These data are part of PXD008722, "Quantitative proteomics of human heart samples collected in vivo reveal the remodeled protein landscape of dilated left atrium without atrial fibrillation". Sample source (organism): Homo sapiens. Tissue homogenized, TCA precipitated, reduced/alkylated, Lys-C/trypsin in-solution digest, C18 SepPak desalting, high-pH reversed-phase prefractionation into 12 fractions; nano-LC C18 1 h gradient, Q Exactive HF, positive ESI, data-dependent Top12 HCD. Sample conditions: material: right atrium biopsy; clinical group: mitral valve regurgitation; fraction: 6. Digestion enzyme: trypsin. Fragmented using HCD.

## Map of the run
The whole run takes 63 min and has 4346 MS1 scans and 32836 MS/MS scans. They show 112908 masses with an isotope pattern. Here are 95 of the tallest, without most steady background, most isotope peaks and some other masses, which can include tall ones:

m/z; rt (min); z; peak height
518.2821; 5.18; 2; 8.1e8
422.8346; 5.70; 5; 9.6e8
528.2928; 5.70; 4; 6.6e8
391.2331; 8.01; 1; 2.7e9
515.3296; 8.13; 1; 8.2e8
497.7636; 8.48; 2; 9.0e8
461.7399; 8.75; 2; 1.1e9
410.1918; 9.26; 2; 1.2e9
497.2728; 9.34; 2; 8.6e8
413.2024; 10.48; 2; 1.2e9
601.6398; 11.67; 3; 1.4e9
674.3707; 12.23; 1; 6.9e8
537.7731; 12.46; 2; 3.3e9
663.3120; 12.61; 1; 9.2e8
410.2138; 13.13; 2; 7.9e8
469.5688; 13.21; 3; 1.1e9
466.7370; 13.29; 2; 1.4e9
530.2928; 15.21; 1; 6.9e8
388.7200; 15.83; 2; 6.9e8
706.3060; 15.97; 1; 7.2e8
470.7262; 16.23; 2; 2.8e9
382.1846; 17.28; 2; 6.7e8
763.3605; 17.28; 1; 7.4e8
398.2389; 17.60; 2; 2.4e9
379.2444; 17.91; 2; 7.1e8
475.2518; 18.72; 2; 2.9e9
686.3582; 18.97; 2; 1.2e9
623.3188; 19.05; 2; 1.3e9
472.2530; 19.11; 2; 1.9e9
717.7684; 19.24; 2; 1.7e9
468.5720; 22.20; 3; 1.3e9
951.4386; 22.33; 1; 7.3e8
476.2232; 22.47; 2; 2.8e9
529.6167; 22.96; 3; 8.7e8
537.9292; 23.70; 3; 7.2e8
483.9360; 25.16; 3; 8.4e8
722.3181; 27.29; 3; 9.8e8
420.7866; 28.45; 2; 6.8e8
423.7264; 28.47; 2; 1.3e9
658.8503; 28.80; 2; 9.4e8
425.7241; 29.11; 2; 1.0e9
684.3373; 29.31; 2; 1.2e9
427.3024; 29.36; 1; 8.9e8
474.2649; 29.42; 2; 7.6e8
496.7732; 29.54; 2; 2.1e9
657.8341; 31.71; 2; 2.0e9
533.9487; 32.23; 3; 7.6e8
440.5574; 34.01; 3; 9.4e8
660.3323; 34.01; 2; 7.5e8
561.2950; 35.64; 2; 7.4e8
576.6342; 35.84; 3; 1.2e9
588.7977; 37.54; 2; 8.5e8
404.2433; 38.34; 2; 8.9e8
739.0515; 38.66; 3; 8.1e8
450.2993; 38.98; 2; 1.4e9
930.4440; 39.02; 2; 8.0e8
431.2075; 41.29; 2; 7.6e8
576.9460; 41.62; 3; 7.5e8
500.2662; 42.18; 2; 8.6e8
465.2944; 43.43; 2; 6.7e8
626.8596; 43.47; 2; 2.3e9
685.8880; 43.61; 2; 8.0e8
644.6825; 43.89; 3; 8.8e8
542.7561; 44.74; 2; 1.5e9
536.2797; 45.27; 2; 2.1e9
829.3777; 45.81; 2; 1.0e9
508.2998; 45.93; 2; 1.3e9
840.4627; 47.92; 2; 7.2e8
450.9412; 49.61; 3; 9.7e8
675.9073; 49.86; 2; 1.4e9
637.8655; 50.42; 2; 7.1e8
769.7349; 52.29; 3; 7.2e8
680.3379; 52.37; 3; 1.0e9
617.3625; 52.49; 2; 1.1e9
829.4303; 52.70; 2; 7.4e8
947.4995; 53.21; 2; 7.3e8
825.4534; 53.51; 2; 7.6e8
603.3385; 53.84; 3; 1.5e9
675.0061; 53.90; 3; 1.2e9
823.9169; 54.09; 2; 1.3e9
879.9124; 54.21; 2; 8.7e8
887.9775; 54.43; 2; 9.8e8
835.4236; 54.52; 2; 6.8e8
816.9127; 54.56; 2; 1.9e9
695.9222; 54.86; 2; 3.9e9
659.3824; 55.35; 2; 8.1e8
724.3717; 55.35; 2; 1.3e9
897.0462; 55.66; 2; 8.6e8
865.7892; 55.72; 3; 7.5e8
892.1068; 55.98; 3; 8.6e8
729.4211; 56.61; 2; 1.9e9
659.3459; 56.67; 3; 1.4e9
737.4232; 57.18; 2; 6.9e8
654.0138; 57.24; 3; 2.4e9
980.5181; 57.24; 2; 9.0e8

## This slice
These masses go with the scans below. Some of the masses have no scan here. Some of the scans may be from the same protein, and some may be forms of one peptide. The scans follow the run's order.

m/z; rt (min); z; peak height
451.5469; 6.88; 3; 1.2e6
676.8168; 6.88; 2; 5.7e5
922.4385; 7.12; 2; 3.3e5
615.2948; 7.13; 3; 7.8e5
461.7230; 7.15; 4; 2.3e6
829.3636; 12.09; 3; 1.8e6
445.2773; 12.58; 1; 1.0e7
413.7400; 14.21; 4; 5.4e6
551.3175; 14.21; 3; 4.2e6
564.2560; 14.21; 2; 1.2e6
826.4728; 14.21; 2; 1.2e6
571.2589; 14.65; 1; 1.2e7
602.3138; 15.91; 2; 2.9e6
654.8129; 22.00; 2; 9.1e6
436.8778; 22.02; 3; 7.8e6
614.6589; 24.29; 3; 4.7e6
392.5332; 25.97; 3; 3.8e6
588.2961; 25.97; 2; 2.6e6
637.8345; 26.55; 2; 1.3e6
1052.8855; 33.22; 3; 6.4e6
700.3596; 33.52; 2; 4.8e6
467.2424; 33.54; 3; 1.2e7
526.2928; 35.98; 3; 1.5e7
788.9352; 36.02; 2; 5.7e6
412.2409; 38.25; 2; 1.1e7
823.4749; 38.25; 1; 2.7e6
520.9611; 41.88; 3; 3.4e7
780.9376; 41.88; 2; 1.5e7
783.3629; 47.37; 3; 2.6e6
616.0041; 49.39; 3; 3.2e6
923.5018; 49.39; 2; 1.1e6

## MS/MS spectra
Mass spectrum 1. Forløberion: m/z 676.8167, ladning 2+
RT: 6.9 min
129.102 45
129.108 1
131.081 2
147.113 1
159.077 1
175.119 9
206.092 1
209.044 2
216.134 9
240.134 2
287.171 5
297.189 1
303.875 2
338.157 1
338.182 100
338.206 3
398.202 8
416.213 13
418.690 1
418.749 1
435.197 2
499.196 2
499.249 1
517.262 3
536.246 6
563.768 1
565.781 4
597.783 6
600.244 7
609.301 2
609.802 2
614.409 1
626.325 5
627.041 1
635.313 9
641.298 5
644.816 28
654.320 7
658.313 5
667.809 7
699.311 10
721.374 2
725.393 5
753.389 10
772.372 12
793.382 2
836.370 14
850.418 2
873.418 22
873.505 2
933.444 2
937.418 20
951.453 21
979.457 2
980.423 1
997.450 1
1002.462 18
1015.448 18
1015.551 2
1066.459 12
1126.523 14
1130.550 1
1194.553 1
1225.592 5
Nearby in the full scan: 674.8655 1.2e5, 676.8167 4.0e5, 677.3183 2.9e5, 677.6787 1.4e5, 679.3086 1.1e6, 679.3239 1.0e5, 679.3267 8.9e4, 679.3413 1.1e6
Peak annotations:
- a2, 131.081
- b2, 159.077
- y1, 175.119
- int(SK), 216.134
- b3, 287.171
- y2, 338.182
- b4-H2O, 398.202
- b4, 416.213
- y6 2+, 418.690
- y3-H2O, 435.197
- int(HVM(+15.99)D), 499.196
- b5-H2O, 499.249
- b5, 517.262
- y4-CH4SO, 536.246
- y9-CH4SO 2+, 565.781
- y9 2+, 597.783
- y4, 600.244
- y10-CH4SO 2+, 609.301
- y10-CH4SO 2+ iso1, 609.802
- a6, 626.325
- y5-CH4SO, 635.313
- y10 2+, 641.298
- precursor-CH4SO 2+, 644.816
- b6, 654.320
- precursor-H2O 2+, 667.809
- y5, 699.311
- a7, 725.393
- b7, 753.389
- y6-CH4SO, 772.372
- y6, 836.370
- y7-CH4SO, 873.418
- y7, 937.418
- b9-CH4SO, 951.453
- y8-CH4SO, 1002.462
- b9, 1015.448
- y8, 1066.459
- y9, 1194.553
Shortlist:
  ASKETHVM(+15.99)DYR 0.99
Protein: Proteasome activator complex subunit 2 (PSME2, Q9UL46)

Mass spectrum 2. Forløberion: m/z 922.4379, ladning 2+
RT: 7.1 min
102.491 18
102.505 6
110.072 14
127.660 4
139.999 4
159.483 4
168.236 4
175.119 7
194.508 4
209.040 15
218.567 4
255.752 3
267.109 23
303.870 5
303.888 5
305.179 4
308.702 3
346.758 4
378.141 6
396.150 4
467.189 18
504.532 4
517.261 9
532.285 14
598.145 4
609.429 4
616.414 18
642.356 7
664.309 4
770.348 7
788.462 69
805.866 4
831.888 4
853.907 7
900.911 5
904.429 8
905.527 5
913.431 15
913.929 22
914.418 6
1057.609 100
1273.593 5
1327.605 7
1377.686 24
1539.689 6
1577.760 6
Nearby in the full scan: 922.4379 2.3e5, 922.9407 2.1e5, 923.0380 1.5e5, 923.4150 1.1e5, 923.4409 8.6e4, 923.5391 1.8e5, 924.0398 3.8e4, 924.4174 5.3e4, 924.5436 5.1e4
Peak annotations:
- immonium H, 110.072
- b2, 267.109
- y3, 305.179
- b3-H2O, 378.141
- b3, 396.150
- b4, 467.189
- y5, 517.261
- b12 2+, 664.309
- b14 2+, 770.348
- b15 2+, 805.866
- y16 2+, 853.907
- precursor-H2O 2+, 913.431
- precursor-NH3 2+, 913.929
- b8, 914.418
- b12, 1327.605
- y13, 1377.686
- b14, 1539.689
- y15, 1577.760
Shortlist:
  HEEAPGHRPTTNPN(+0.98)ASK 0.98
Protein: Cysteine and glycine-rich protein 1 (CSRP1, P21291)

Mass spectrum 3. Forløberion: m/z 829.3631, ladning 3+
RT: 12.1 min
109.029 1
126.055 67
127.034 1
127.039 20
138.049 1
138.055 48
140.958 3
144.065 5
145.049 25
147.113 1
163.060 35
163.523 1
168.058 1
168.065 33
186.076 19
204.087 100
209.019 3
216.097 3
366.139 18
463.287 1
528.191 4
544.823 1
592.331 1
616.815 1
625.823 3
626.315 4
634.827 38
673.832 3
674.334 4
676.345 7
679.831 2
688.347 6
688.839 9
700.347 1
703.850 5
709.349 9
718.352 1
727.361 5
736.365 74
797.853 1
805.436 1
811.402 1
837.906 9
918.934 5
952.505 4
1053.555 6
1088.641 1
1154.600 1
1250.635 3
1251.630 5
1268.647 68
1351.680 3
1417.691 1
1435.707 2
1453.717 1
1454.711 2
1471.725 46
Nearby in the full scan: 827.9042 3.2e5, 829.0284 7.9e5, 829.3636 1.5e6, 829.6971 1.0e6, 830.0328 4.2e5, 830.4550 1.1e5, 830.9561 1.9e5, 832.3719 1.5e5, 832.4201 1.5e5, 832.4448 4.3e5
Peak annotations:
- oxonium HexNAc fragment, 138.055
- oxonium HexNAc fragment, 144.065
- y1, 147.113
- oxonium HexNAc-2H2O, 168.065
- oxonium HexNAc-H2O, 186.076
- oxonium HexNAc, 204.087
- b2, 216.097
- oxonium HexHexNAc, 366.139
- y4, 463.287
- oxonium Hex2HexNAc, 528.191
- y5, 592.331
- Y0 2+, 634.827
- Y1 2+, 736.365
- y7, 805.436
- Y2 2+, 837.906
- Y3 2+, 918.934
- y8, 952.505
- y9, 1053.555
- y10, 1154.600
- Y0, 1268.647
- Y1, 1471.725
Shortlist:
  N(+1216.42)TTFNVESTKK selected as M+1 0.90
Protein: Integrin alpha-1 (ITGA1, P56199)

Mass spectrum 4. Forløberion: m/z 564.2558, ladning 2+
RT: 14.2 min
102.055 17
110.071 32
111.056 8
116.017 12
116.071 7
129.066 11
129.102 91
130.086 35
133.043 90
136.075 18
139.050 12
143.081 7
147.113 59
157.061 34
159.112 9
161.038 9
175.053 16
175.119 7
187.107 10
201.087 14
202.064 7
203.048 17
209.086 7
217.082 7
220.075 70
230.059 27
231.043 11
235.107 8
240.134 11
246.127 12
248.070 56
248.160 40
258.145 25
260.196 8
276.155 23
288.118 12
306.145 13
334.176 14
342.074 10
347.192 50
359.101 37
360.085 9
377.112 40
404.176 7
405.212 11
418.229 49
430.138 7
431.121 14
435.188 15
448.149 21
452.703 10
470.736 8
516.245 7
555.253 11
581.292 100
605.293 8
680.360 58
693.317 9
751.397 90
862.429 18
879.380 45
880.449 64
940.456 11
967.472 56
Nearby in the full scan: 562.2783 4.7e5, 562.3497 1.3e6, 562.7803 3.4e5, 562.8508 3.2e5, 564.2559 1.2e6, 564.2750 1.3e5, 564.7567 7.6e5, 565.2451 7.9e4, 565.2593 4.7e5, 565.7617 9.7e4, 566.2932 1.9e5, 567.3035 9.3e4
Peak annotations:
- immonium E, 102.055
- y1-H2O, 129.102
- y1-NH3, 130.086
- a1, 133.043
- immonium Y, 136.075
- int(AA), 143.081
- y1, 147.113
- int(Q(+0.98)A), 201.087
- int(SQ(+0.98)), 217.082
- a2, 220.075
- b2-H2O, 230.059
- int(YA), 235.107
- b2, 248.070
- y2-H2O, 258.145
- y2, 276.155
- int(SQ(+0.98)A), 288.118
- int(YAA), 306.145
- int(AVY), 334.176
- y3, 347.192
- b3-H2O, 359.101
- b3-NH3, 360.085
- b3, 377.112
- int(AVYA), 405.212
- y4, 418.229
- b4-H2O, 430.138
- b4-NH3, 431.121
- int(YAAE), 435.188
- b4, 448.149
- precursor-H2O 2+, 555.253
- y5, 581.292
- y6, 680.360
- y7, 751.397
- y8-H2O, 862.429
- y9, 967.472
Shortlist:
  C(+57.02)SQ(+0.98)AVYAAEK 0.99
Protein: Cysteine and glycine-rich protein 1 (CSRP1, P21291)

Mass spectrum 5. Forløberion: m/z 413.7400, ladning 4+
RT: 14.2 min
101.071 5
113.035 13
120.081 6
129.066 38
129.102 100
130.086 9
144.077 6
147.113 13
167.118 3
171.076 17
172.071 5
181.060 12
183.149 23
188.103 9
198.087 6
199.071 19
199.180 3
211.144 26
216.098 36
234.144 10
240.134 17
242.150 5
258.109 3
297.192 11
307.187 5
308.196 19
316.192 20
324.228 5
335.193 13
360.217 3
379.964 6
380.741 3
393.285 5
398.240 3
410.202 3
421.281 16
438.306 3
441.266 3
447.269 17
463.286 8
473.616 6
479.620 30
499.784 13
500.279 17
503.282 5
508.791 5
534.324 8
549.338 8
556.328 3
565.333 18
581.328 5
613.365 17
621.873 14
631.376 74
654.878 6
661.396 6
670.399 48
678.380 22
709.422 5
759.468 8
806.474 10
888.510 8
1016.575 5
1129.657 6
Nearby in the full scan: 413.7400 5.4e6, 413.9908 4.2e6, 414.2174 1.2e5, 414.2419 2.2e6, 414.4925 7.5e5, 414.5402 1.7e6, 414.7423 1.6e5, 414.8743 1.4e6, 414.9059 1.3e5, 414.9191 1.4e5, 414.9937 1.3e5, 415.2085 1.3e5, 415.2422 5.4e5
Peak annotations:
- immonium Q, 101.071
- y1-H2O, 129.102
- y1-NH3, 130.086
- y1, 147.113
- int(PL-CO), 183.149
- a2, 188.103
- b2-H2O, 198.087
- b2-NH3, 199.071
- int(PL), 211.144
- b2, 216.098
- y2, 234.144
- int(IQ), 242.150
- int(QE), 258.109
- int(KPA), 297.192
- y6-H2O 2+, 307.187
- int(PPL), 308.196
- y6 2+, 316.192
- int(PLI), 324.228
- y3, 335.193
- int(PAKT), 398.240
- b4, 410.202
- int(PPLI), 421.281
- y12 3+, 447.269
- y4, 463.286
- y13 3+, 479.620
- y9-H2O 2+, 499.784
- y9-NH3 2+, 500.279
- y9 2+, 508.791
- y5, 534.324
- int(PPLIQ), 549.338
- y10-H2O 2+, 556.328
- y10 2+, 565.333
- int(PLIQE), 581.328
- y6-H2O, 613.365
- y11 2+, 621.873
- y6, 631.376
- y12-H2O 2+, 661.396
- y12 2+, 670.399
- int(PPLIQE), 678.380
- int(PLIQEK), 709.422
- y7, 759.468
- y8, 888.510
- y9, 1016.575
- y10, 1129.657
Shortlist:
  TNPPLIQEKPAKTSK 0.99
Protein: Eukaryotic translation initiation factor 4 gamma 2 (EIF4G2, P78344)

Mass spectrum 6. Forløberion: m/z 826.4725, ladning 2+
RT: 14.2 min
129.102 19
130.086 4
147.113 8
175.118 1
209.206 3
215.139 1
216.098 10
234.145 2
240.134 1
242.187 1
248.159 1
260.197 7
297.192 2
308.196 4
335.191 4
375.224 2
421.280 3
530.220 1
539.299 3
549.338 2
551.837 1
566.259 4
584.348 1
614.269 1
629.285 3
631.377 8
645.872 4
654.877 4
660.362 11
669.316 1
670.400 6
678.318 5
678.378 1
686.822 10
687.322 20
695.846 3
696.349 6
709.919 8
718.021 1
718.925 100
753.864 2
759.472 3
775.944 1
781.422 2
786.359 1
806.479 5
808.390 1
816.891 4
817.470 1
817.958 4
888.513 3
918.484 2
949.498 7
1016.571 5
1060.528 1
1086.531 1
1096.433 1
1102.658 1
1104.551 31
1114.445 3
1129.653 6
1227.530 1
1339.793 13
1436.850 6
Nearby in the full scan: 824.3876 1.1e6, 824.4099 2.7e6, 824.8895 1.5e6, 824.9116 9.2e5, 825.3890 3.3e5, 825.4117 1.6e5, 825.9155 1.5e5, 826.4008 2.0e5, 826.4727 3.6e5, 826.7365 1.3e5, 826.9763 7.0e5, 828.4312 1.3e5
Same neutral mass as scan 5, at another charge and at about the same time. The peaks in common include that scan's y2, y3, y6, y7, y8, y9, y10 and y12 2+.
Peak annotations:
- y1-H2O, 129.102
- y1-NH3, 130.086
- y1, 147.113
- b2, 216.098
- y2, 234.145
- int(KPA), 297.192
- int(PPL), 308.196
- y3, 335.191
- int(PPLI), 421.280
- int(PPLIQ), 549.338
- y6, 631.377
- y12 2+, 670.400
- int(PPLIQE), 678.378
- y13-H2O 2+, 709.919
- y13 2+, 718.925
- y7, 759.472
- y14 2+, 775.944
- precursor-H2O 2+, 817.470
- precursor-NH3 2+, 817.958
- y8, 888.513
- y9, 1016.571
- y10, 1129.653
- y12, 1339.793
- y13, 1436.850
Shortlist:
  TNPPLIQEKPAKTSK 0.99
Protein: Eukaryotic translation initiation factor 4 gamma 2 (EIF4G2, P78344)

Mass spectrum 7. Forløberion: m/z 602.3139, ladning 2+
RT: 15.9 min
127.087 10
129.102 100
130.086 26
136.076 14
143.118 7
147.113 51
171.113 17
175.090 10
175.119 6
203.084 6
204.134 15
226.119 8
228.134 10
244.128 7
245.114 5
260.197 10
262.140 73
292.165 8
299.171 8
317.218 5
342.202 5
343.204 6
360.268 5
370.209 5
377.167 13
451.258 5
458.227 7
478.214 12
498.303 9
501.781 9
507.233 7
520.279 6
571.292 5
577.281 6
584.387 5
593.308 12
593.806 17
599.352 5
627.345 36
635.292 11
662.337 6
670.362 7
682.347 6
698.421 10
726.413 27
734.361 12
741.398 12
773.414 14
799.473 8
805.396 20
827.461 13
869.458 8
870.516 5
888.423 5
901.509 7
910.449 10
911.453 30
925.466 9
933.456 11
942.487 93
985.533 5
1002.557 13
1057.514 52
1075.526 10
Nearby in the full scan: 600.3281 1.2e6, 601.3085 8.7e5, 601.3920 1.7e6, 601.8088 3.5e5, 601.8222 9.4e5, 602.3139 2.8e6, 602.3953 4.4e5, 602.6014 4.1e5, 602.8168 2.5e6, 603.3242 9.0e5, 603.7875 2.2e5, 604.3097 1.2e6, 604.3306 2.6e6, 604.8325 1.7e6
Peak annotations:
- y1-H2O, 129.102
- y1-NH3, 130.086
- y1, 147.113
- y2-H2O, 244.128
- y2-NH3, 245.114
- y2, 262.140
- int(LVE), 342.202
- y3, 377.167
- y4, 478.214
- b4, 498.303
- y5, 577.281
- precursor-H2O 2+, 593.308
- precursor-NH3 2+, 593.806
- a5, 599.352
- b5, 627.345
- a6, 698.421
- b6, 726.413
- b7, 827.461
- b8-NH3, 925.466
- b8, 942.487
- b9, 1057.514
Shortlist:
  RLVEEVTDDK 0.99
Protein: Guanosine-3',5'-bis(diphosphate) 3'-pyrophosphohydrolase MESH1 (HDDC3, Q8N4P3)
Probably co-isolated: AMTKDNNLLGK (2+, m/z 602.82): b2 203.084, y2 204.134, y3 317.218, y7 773.414, b8 888.423, y8 901.509, y9 1002.557

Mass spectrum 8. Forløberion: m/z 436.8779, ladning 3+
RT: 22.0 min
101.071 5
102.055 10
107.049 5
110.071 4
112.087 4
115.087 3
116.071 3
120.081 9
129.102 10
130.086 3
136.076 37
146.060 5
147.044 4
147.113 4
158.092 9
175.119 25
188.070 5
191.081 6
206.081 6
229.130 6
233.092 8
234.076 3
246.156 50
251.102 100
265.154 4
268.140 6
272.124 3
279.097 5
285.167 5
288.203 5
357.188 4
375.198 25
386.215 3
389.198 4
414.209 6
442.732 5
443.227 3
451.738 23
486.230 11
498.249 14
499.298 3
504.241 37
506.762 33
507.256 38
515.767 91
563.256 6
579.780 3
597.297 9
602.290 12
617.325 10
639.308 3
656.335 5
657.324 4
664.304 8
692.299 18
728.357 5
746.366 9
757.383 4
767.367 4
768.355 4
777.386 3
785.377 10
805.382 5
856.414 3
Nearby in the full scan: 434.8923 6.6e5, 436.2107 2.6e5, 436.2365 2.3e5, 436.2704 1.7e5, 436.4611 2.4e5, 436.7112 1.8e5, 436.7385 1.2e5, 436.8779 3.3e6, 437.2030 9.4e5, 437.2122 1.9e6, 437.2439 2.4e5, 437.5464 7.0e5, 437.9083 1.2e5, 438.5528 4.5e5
Peak annotations:
- immonium Q, 101.071
- immonium E, 102.055
- immonium R-NH3, 112.087
- immonium Y, 136.076
- y1-NH3, 158.092
- y1, 175.119
- y2-NH3, 229.130
- y2, 246.156
- a2, 251.102
- b2, 279.097
- int(QR), 285.167
- y3-H2O, 357.188
- y3, 375.198
- int(QRE), 414.209
- y7-H2O 2+, 442.732
- y7-NH3 2+, 443.227
- y7 2+, 451.738
- y4-H2O, 486.230
- y4, 504.241
- y8-H2O 2+, 506.762
- y8-NH3 2+, 507.256
- y8 2+, 515.767
- b4, 563.256
- y9 2+, 597.297
- y5, 617.325
- a5, 664.304
- b5, 692.299
- y6-H2O, 728.357
- y6, 746.366
- a6, 777.386
- b6, 805.382
Shortlist:
  DYQRELEEAR 0.99
Protein: Myosin-10 (MYH10, P35580)

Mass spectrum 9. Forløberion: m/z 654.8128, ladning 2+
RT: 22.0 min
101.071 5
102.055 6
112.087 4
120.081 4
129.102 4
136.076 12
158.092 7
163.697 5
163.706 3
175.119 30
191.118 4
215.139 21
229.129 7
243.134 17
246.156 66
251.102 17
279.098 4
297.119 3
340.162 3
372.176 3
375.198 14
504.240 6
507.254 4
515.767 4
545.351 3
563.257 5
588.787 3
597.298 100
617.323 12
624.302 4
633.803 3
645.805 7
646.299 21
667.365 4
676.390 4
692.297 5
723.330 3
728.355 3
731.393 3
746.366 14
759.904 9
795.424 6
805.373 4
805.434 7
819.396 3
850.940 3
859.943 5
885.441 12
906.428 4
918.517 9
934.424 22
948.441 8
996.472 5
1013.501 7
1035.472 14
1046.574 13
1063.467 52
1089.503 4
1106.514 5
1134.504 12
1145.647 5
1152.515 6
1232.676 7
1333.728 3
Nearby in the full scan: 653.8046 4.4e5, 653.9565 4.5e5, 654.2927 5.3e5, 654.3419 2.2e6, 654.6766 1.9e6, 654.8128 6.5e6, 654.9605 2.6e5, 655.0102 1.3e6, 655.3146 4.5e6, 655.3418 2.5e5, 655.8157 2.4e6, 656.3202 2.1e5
Same neutral mass as scan 8, at another charge and at about the same time. Recurring here: scan 8's y1, y2, y3, y4, y5, y6, y8 2+ and y9 2+.
Peak annotations:
- immonium Q, 101.071
- immonium E, 102.055
- immonium R-NH3, 112.087
- immonium Y, 136.076
- y1-NH3, 158.092
- y1, 175.119
- int(EL-CO), 215.139
- y2-NH3, 229.129
- int(EL), 243.134
- y2, 246.156
- a2, 251.102
- b2, 279.098
- int(ELE), 372.176
- y3, 375.198
- y4, 504.240
- y8-NH3 2+, 507.254
- y8 2+, 515.767
- b4, 563.257
- y9-NH3 2+, 588.787
- y9 2+, 597.298
- y5, 617.323
- precursor-H2O 2+, 645.805
- precursor-NH3 2+, 646.299
- b5, 692.297
- y6-H2O, 728.355
- y6, 746.366
- y7-NH3, 885.441
- a7, 906.428
- b7, 934.424
- y8-NH3, 1013.501
- a8, 1035.472
- b8, 1063.467
- a9, 1106.514
- b9, 1134.504
Shortlist:
  DYQRELEEAR 0.99
Protein: Myosin-10 (MYH10, P35580)

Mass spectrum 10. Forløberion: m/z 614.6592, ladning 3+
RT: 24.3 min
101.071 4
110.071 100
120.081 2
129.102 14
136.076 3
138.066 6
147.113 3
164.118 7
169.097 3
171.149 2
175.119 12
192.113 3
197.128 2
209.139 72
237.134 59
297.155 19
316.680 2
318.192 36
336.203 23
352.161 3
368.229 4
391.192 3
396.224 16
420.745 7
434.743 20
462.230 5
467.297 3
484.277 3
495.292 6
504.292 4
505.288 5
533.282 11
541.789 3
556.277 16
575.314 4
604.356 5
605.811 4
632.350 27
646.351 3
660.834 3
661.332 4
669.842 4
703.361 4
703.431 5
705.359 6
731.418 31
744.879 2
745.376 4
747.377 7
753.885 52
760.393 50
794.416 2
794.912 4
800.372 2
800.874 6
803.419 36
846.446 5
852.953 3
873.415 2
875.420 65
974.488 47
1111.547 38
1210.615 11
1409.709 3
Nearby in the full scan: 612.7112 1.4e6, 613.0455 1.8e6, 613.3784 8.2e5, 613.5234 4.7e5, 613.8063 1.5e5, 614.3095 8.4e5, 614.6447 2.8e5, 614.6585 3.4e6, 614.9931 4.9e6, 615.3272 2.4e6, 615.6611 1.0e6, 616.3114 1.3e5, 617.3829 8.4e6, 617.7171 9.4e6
Peak annotations:
- a1, 101.071
- y1-H2O, 129.102
- immonium Y, 136.076
- y1, 147.113
- b5 2+, 316.680
- b8 2+, 556.277
- a5, 604.356
- b9 2+, 605.811
- b5, 632.350
- b8, 1111.547
- b9, 1210.615
Shortlist:
  QALRYYRC(+57.02)VVSEGLK 0.25
  something else 0.75
Protein: Beta-klotho (KLB, Q86Z14), if the peptide is right

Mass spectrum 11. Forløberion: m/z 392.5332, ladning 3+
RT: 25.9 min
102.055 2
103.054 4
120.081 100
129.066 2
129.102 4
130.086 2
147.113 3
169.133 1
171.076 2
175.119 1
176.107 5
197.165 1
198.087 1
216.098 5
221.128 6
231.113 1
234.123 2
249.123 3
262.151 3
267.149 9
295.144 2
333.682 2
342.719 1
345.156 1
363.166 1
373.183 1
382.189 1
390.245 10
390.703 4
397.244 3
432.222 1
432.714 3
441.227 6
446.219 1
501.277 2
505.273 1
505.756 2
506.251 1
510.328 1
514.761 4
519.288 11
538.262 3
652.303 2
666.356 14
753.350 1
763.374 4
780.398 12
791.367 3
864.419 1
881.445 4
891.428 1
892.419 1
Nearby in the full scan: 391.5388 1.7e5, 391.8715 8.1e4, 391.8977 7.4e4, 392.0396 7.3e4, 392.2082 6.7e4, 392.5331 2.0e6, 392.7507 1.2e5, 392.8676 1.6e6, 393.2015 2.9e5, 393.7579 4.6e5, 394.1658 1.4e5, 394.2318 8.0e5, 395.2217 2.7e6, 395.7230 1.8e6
Peak annotations:
- immonium E, 102.055
- immonium F, 120.081
- y1-H2O, 129.102
- y1-NH3, 130.086
- y1, 147.113
- int(TN-H2O), 198.087
- int(TN), 216.098
- int(FT-CO), 221.128
- int(FT-H2O), 231.113
- int(FT), 249.123
- a2, 267.149
- b2, 295.144
- y5 2+, 333.682
- int(FTN-H2O), 345.156
- int(FTN), 363.166
- int(ESR), 373.183
- y6-NH3 2+, 382.189
- y3, 390.245
- y6 2+, 390.703
- y7-H2O 2+, 432.222
- y7-NH3 2+, 432.714
- y7 2+, 441.227
- y4-H2O, 501.277
- y8-H2O 2+, 505.756
- y8-NH3 2+, 506.251
- y8 2+, 514.761
- y4, 519.288
- y5, 666.356
- y6-NH3, 763.374
- y6, 780.398
- y7-NH3, 864.419
- y7, 881.445
Shortlist:
  FFTNFESRK 0.99
Protein: Pyridoxine-5'-phosphate oxidase (PNPO, Q9NVS9)

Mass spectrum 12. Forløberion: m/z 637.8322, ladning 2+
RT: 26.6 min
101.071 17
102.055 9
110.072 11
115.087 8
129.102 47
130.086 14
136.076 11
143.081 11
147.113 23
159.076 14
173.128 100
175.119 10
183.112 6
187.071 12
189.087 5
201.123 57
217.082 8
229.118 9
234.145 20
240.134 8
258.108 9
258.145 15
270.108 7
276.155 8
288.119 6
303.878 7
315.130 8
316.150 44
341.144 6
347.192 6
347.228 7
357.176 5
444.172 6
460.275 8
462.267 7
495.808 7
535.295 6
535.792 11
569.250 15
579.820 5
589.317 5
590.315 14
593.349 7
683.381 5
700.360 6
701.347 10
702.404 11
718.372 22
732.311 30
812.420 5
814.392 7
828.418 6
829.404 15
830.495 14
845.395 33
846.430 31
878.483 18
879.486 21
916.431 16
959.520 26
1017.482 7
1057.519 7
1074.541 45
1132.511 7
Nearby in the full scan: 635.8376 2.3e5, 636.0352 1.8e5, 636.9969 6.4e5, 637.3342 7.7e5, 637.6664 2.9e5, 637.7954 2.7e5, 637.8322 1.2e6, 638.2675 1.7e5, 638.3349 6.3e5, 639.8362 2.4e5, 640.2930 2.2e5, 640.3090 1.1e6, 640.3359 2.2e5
Peak annotations:
- immonium Q, 101.071
- immonium E, 102.055
- y1-H2O, 129.102
- y1-NH3, 130.086
- y1, 147.113
- a2, 173.128
- b2-H2O, 183.112
- b2, 201.123
- int(LD), 229.118
- y2, 234.145
- b3, 316.150
- y3, 347.228
- int(DLQ), 357.176
- y5, 590.315
- y6-H2O, 700.360
- y6-NH3, 701.347
- y6, 718.372
- y7-H2O, 828.418
- y7-NH3, 829.404
- y7, 846.430
- y8, 959.520
- y9-NH3, 1057.519
- y9, 1074.541
Shortlist:
  SLDLQQNEISK 0.99
Protein: Leucine-rich repeat-containing protein 17 (LRRC17, Q8N6Y2)
Probably co-isolated: DAQEKLELAEK (2+, m/z 637.34): b2 187.071, y2 276.155, b3 315.130, y3 347.192, b4 444.172, y4 460.275, y5 589.317, y6 702.404, b7 814.392, y7 830.495

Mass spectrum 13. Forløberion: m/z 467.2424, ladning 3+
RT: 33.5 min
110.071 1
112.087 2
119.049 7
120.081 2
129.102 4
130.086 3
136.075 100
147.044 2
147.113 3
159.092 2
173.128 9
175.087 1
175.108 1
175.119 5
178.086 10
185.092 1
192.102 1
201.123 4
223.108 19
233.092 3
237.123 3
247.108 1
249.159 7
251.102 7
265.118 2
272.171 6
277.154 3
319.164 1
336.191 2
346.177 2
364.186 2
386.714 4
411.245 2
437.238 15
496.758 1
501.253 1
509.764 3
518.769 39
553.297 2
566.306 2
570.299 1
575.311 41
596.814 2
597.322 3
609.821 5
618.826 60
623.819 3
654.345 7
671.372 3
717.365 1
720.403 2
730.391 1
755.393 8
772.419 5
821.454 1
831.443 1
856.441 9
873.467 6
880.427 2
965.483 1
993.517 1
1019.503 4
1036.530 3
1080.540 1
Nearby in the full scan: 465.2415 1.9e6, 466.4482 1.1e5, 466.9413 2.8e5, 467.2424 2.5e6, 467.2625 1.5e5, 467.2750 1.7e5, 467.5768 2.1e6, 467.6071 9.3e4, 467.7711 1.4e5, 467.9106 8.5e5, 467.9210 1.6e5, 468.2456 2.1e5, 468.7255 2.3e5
Peak annotations:
- immonium R-NH3, 112.087
- immonium Y, 136.075
- immonium W, 159.092
- int(SL-CO), 173.128
- y1, 175.119
- int(SL), 201.123
- a2, 223.108
- b2-H2O, 233.092
- int(YT-CO), 237.123
- int(YT-H2O), 247.108
- int(LY-CO), 249.159
- b2, 251.102
- int(YT), 265.118
- y2, 272.171
- int(LY), 277.154
- y5 2+, 336.191
- b3-H2O, 346.177
- b3, 364.186
- y6 2+, 386.714
- y3-NH3, 411.245
- y7 2+, 437.238
- int(TGWR), 501.253
- y8-H2O 2+, 509.764
- y8 2+, 518.769
- y9-H2O 2+, 566.306
- y9 2+, 575.311
- y4-NH3, 597.322
- y10-H2O 2+, 609.821
- y10 2+, 618.826
- y5-NH3, 654.345
- y5, 671.372
- y6-NH3, 755.393
- y6, 772.419
- y7-NH3, 856.441
- y7, 873.467
- y8-NH3, 1019.503
- y8, 1036.530
Shortlist:
  YSLYTTGWRPR 0.99
Protein: EMILIN-3 (EMILIN3, Q9NT22)

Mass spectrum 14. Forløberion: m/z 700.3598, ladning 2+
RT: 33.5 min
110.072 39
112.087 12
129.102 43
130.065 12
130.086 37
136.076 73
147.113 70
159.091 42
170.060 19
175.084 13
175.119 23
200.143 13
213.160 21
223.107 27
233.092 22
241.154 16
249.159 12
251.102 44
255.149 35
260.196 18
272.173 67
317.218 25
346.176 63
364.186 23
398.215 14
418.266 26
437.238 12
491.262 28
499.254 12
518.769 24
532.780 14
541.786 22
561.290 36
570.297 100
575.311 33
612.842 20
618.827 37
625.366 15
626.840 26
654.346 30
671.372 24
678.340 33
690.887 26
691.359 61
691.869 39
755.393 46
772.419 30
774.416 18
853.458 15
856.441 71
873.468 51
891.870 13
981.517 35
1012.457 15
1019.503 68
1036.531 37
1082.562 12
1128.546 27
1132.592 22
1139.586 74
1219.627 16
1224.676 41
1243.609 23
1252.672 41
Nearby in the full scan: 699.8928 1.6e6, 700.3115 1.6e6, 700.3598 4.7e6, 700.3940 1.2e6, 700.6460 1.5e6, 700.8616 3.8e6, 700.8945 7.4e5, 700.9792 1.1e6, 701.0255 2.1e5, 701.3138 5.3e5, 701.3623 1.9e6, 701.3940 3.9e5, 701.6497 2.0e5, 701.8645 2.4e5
The same neutral mass as scan 13, in a different charge state and at about the same time. The peaks in common include that scan's y5, y6, y7, y7 2+, y8, y8 2+, y9 2+ and y10 2+.
Peak annotations:
- immonium R-NH3, 112.087
- immonium Y, 136.076
- immonium W, 159.091
- y1, 175.119
- a2, 223.107
- b2-H2O, 233.092
- b2, 251.102
- y2, 272.173
- b3-H2O, 346.176
- b3, 364.186
- y7 2+, 437.238
- y8 2+, 518.769
- y9 2+, 575.311
- y10 2+, 618.827
- y5-NH3, 654.346
- y5, 671.372
- precursor-H2O 2+, 691.359
- y6-NH3, 755.393
- y6, 772.419
- y7-NH3, 856.441
- y7, 873.468
- y8-NH3, 1019.503
- y8, 1036.531
- b9, 1128.546
- y9-NH3, 1132.592
- y10-NH3, 1219.627
Shortlist:
  YSLYTTGWRPR 0.99
Protein: EMILIN-3 (EMILIN3, Q9NT22)

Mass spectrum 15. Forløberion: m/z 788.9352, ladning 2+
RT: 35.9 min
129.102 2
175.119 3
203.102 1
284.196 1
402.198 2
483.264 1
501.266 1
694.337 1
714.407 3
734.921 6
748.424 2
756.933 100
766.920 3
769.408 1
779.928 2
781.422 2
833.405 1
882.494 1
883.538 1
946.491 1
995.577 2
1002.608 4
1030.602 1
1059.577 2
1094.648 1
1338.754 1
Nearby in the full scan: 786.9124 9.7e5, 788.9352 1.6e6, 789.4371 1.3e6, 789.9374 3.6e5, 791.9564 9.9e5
Peak annotations:
- y1, 175.119
- b2, 203.102
- b4, 402.198
- y4-CH4SO, 483.264
- b5, 501.266
- y5, 694.337
- precursor-CH4SO 2+, 756.933
- precursor-H2O 2+, 779.928
- y6-NH3, 833.405
- b8, 883.538
- y7-NH3, 946.491
- a9, 1002.608
- b9, 1030.602
- y8-NH3, 1059.577
- b12-CH4SO, 1338.754
Shortlist:
  TTAQVLIRFPM(+15.99)QR 0.90
Protein: Aldo-keto reductase family 1 member B1 (AKR1B1, P15121)

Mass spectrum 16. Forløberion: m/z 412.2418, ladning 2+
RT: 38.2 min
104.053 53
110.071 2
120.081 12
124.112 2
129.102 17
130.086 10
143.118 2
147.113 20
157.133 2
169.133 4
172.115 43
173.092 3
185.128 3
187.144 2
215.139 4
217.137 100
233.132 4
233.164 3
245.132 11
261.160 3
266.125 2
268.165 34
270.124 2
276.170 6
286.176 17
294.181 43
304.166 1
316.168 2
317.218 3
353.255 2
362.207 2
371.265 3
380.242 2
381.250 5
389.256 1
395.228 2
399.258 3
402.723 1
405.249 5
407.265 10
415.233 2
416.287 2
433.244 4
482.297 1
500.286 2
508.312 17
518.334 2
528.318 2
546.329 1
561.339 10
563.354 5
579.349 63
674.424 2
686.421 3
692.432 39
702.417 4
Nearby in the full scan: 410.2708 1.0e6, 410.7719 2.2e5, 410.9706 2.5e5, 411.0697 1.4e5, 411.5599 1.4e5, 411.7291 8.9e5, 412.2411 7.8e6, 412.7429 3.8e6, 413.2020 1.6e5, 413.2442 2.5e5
Peak annotations:
- immonium M, 104.053
- immonium F, 120.081
- y1-H2O, 129.102
- y1-NH3, 130.086
- y1, 147.113
- int(LA-CO), 157.133
- int(AT), 173.092
- int(LA), 185.128
- int(TL-CO), 187.144
- int(TL), 215.139
- a2, 217.137
- int(LF-CO), 233.164
- b2, 245.132
- int(LF), 261.160
- int(LAT-H2O), 268.165
- y2-H2O, 276.170
- int(LAT), 286.176
- y2, 294.181
- b3, 316.168
- int(TLF), 362.207
- y3-H2O, 389.256
- int(LATL), 399.258
- y3, 407.265
- int(ATLF), 433.244
- y4, 508.312
- y5-H2O, 561.339
- y5, 579.349
- y6-H2O, 674.424
- y6, 692.432
Shortlist:
  MLATLFK 0.99
Protein: COP9 signalosome complex subunit 4 (COPS4, Q9BT78)

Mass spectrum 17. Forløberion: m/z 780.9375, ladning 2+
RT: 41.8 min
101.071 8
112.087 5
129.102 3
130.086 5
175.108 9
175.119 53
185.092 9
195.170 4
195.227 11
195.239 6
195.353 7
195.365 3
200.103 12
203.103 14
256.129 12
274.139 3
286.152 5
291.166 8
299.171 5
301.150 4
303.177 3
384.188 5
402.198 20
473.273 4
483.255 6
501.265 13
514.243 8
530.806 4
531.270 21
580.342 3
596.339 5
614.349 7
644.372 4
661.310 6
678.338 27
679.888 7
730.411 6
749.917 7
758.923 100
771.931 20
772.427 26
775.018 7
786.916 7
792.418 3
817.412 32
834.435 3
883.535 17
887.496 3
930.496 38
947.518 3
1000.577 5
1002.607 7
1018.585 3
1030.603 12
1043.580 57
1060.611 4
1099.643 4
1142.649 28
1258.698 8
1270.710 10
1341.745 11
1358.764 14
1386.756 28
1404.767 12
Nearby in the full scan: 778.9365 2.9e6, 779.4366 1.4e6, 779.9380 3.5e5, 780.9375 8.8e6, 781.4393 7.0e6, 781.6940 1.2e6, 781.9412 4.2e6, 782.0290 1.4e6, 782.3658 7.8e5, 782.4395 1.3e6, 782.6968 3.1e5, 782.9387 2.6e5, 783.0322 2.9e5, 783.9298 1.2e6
Relative to scan 15, this peptide measures about 16.00 Da lighter. Shared peaks include scan 15's b2, b4, b5, b8, b9 and y1. Moved by the same mass: scan 15's y5 to 678.338.
Peak annotations:
- immonium Q, 101.071
- immonium R-NH3, 112.087
- a2, 175.108
- y1, 175.119
- b2-H2O, 185.092
- int(AQ), 200.103
- b2, 203.103
- b3-H2O, 256.129
- b3, 274.139
- y2-NH3, 286.152
- int(AQV), 299.171
- int(TAQ), 301.150
- y2, 303.177
- b4-H2O, 384.188
- b4, 402.198
- a5, 473.273
- b5-H2O, 483.255
- b5, 501.265
- y4-NH3, 514.243
- y8 2+, 530.806
- y4, 531.270
- y9 2+, 580.342
- b6-H2O, 596.339
- b6, 614.349
- y10 2+, 644.372
- y5-NH3, 661.310
- y5, 678.338
- y11 2+, 679.888
- y12 2+, 730.411
- precursor-H2O 2+, 771.931
- precursor-NH3 2+, 772.427
- y6-NH3, 817.412
- y6, 834.435
- b8, 883.535
- y7-NH3, 930.496
- y7, 947.518
- a9, 1002.607
- b9, 1030.603
- y8-NH3, 1043.580
- y8, 1060.611
- y9-NH3, 1142.649
- b11, 1258.698
- y10-NH3, 1270.710
- y11-NH3, 1341.745
- y11, 1358.764
- b12, 1386.756
Shortlist:
  TTAQVLIRFPMQR 0.99
Protein: Aldo-keto reductase family 1 member B1 (AKR1B1, P15121)

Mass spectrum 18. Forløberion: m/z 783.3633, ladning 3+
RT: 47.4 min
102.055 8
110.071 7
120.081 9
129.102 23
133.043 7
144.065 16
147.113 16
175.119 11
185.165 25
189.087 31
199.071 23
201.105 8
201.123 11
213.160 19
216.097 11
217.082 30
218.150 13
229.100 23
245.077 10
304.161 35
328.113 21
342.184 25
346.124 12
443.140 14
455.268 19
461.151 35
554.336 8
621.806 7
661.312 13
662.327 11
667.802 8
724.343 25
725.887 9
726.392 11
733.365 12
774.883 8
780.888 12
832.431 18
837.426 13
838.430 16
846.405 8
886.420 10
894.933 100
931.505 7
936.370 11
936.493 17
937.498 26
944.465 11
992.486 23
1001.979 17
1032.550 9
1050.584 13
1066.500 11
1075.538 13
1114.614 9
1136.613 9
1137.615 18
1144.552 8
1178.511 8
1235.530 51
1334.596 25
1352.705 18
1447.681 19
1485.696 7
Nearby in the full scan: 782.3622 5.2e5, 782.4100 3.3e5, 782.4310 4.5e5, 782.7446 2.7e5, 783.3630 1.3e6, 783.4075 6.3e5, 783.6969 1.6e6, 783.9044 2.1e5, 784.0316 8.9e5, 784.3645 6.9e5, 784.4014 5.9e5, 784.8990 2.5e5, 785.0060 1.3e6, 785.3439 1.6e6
Peak annotations:
- immonium E, 102.055
- immonium C(cam), 133.043
- y1, 175.119
- int(LV-CO), 185.165
- a2, 189.087
- b2-H2O, 199.071
- int(PM-CO), 201.105
- int(LV), 213.160
- b2, 217.082
- int(PM), 229.100
- int(ED), 245.077
- y2, 304.161
- b3-H2O, 328.113
- int(PMI), 342.184
- b3, 346.124
- b4-H2O, 443.140
- int(PMIL), 455.268
- b4, 461.151
- int(PMILV), 554.336
- y5, 661.312
- y11 2+, 667.802
- y12 2+, 724.343
- y13 2+, 780.888
- y14 2+, 846.405
- y15-NH3 2+, 886.420
- y15 2+, 894.933
- y7, 936.370
- y16 2+, 944.465
- y17 2+, 1001.979
- y18 2+, 1066.500
- y9, 1178.511
- y10, 1235.530
- y11, 1334.596
- y12, 1447.681
Shortlist:
  DTEDVPMILVGNKC(+57.02)DLEDER 0.99
Protein: Ras-related protein Rap-1A (RAP1A, P62834)

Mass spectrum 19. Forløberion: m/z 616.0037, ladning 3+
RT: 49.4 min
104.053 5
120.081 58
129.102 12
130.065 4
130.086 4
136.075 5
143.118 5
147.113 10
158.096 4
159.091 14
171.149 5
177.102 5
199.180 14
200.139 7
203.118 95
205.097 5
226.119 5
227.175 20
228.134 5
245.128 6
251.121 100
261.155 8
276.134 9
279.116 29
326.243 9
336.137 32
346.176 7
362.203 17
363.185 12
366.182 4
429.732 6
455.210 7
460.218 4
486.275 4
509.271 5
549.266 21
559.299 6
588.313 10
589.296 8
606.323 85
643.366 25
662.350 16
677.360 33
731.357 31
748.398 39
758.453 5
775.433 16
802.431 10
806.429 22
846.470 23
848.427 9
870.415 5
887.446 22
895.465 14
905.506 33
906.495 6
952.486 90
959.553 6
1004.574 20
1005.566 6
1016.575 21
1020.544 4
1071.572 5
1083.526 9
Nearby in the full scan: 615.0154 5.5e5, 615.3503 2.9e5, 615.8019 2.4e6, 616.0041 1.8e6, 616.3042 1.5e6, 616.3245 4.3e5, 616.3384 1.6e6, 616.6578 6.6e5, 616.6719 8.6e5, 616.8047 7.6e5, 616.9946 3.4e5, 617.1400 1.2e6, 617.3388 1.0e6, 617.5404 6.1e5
Peak annotations:
- immonium F, 120.081
- y1-H2O, 129.102
- y1-NH3, 130.086
- y1, 147.113
- immonium W, 159.091
- y3, 363.185
- b7 2+, 366.182
- y4, 549.266
- y5, 662.350
- b7, 731.357
- y6, 775.433
- y7, 846.470
- b9-NH3, 870.415
- b9, 887.446
- y8, 959.553
- y9, 1016.575
- b11, 1071.572
Shortlist:
  FRAGQGNVGLALLWSEK 0.99
Protein: Iron-sulfur cluster assembly factor IBA57, mitochondrial (IBA57, Q5T440)

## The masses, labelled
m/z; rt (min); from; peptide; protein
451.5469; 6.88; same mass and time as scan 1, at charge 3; ASKETHVM(+15.99)DYR; PSME2
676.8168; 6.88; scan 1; ASKETHVM(+15.99)DYR; PSME2
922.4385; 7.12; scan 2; HEEAPGHRPTTNPN(+0.98)ASK; CSRP1
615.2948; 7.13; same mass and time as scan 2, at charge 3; HEEAPGHRPTTNPN(+0.98)ASK; CSRP1
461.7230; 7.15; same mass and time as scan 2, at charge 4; HEEAPGHRPTTNPN(+0.98)ASK; CSRP1
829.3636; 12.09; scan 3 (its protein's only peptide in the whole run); N(+1216.42)TTFNVESTKK selected as M+1; ITGA1 (rests on one peptide)
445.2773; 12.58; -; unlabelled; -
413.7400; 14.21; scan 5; TNPPLIQEKPAKTSK; EIF4G2
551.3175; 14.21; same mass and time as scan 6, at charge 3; TNPPLIQEKPAKTSK; EIF4G2
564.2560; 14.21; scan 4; C(+57.02)SQ(+0.98)AVYAAEK; CSRP1
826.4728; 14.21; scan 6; TNPPLIQEKPAKTSK; EIF4G2
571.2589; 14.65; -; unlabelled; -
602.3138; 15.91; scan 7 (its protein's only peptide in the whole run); RLVEEVTDDK; HDDC3 (rests on one peptide)
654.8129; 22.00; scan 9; DYQRELEEAR; MYH10
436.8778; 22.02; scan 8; DYQRELEEAR; MYH10
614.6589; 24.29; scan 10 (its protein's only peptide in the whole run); QALRYYRC(+57.02)VVSEGLK (only a guess); KLB, if the peptide is right (rests on one peptide)
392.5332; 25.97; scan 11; FFTNFESRK; PNPO
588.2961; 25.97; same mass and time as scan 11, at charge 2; FFTNFESRK; PNPO
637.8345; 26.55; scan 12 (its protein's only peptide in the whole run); SLDLQQNEISK; LRRC17 (rests on one peptide)
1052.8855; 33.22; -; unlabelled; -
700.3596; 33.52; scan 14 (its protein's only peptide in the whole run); YSLYTTGWRPR; EMILIN3 (rests on one peptide)
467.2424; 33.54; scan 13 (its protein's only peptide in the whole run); YSLYTTGWRPR; EMILIN3 (rests on one peptide)
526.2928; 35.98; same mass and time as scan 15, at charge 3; TTAQVLIRFPM(+15.99)QR; AKR1B1
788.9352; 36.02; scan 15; TTAQVLIRFPM(+15.99)QR; AKR1B1
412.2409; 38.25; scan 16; MLATLFK; COPS4
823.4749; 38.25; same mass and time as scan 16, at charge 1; MLATLFK; COPS4
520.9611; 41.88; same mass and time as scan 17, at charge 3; TTAQVLIRFPMQR; AKR1B1
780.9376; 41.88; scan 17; TTAQVLIRFPMQR; AKR1B1
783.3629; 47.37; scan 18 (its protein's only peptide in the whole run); DTEDVPMILVGNKC(+57.02)DLEDER; RAP1A (rests on one peptide)
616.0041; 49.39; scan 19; FRAGQGNVGLALLWSEK; IBA57
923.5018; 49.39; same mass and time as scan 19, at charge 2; FRAGQGNVGLALLWSEK; IBA57

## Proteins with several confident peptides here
- Scans 2 and 4: 2 peptides of Cysteine and glycine-rich protein 1 (CSRP1, P21291). These scans cover residues 92-108 and 122-131 of its 193 residues.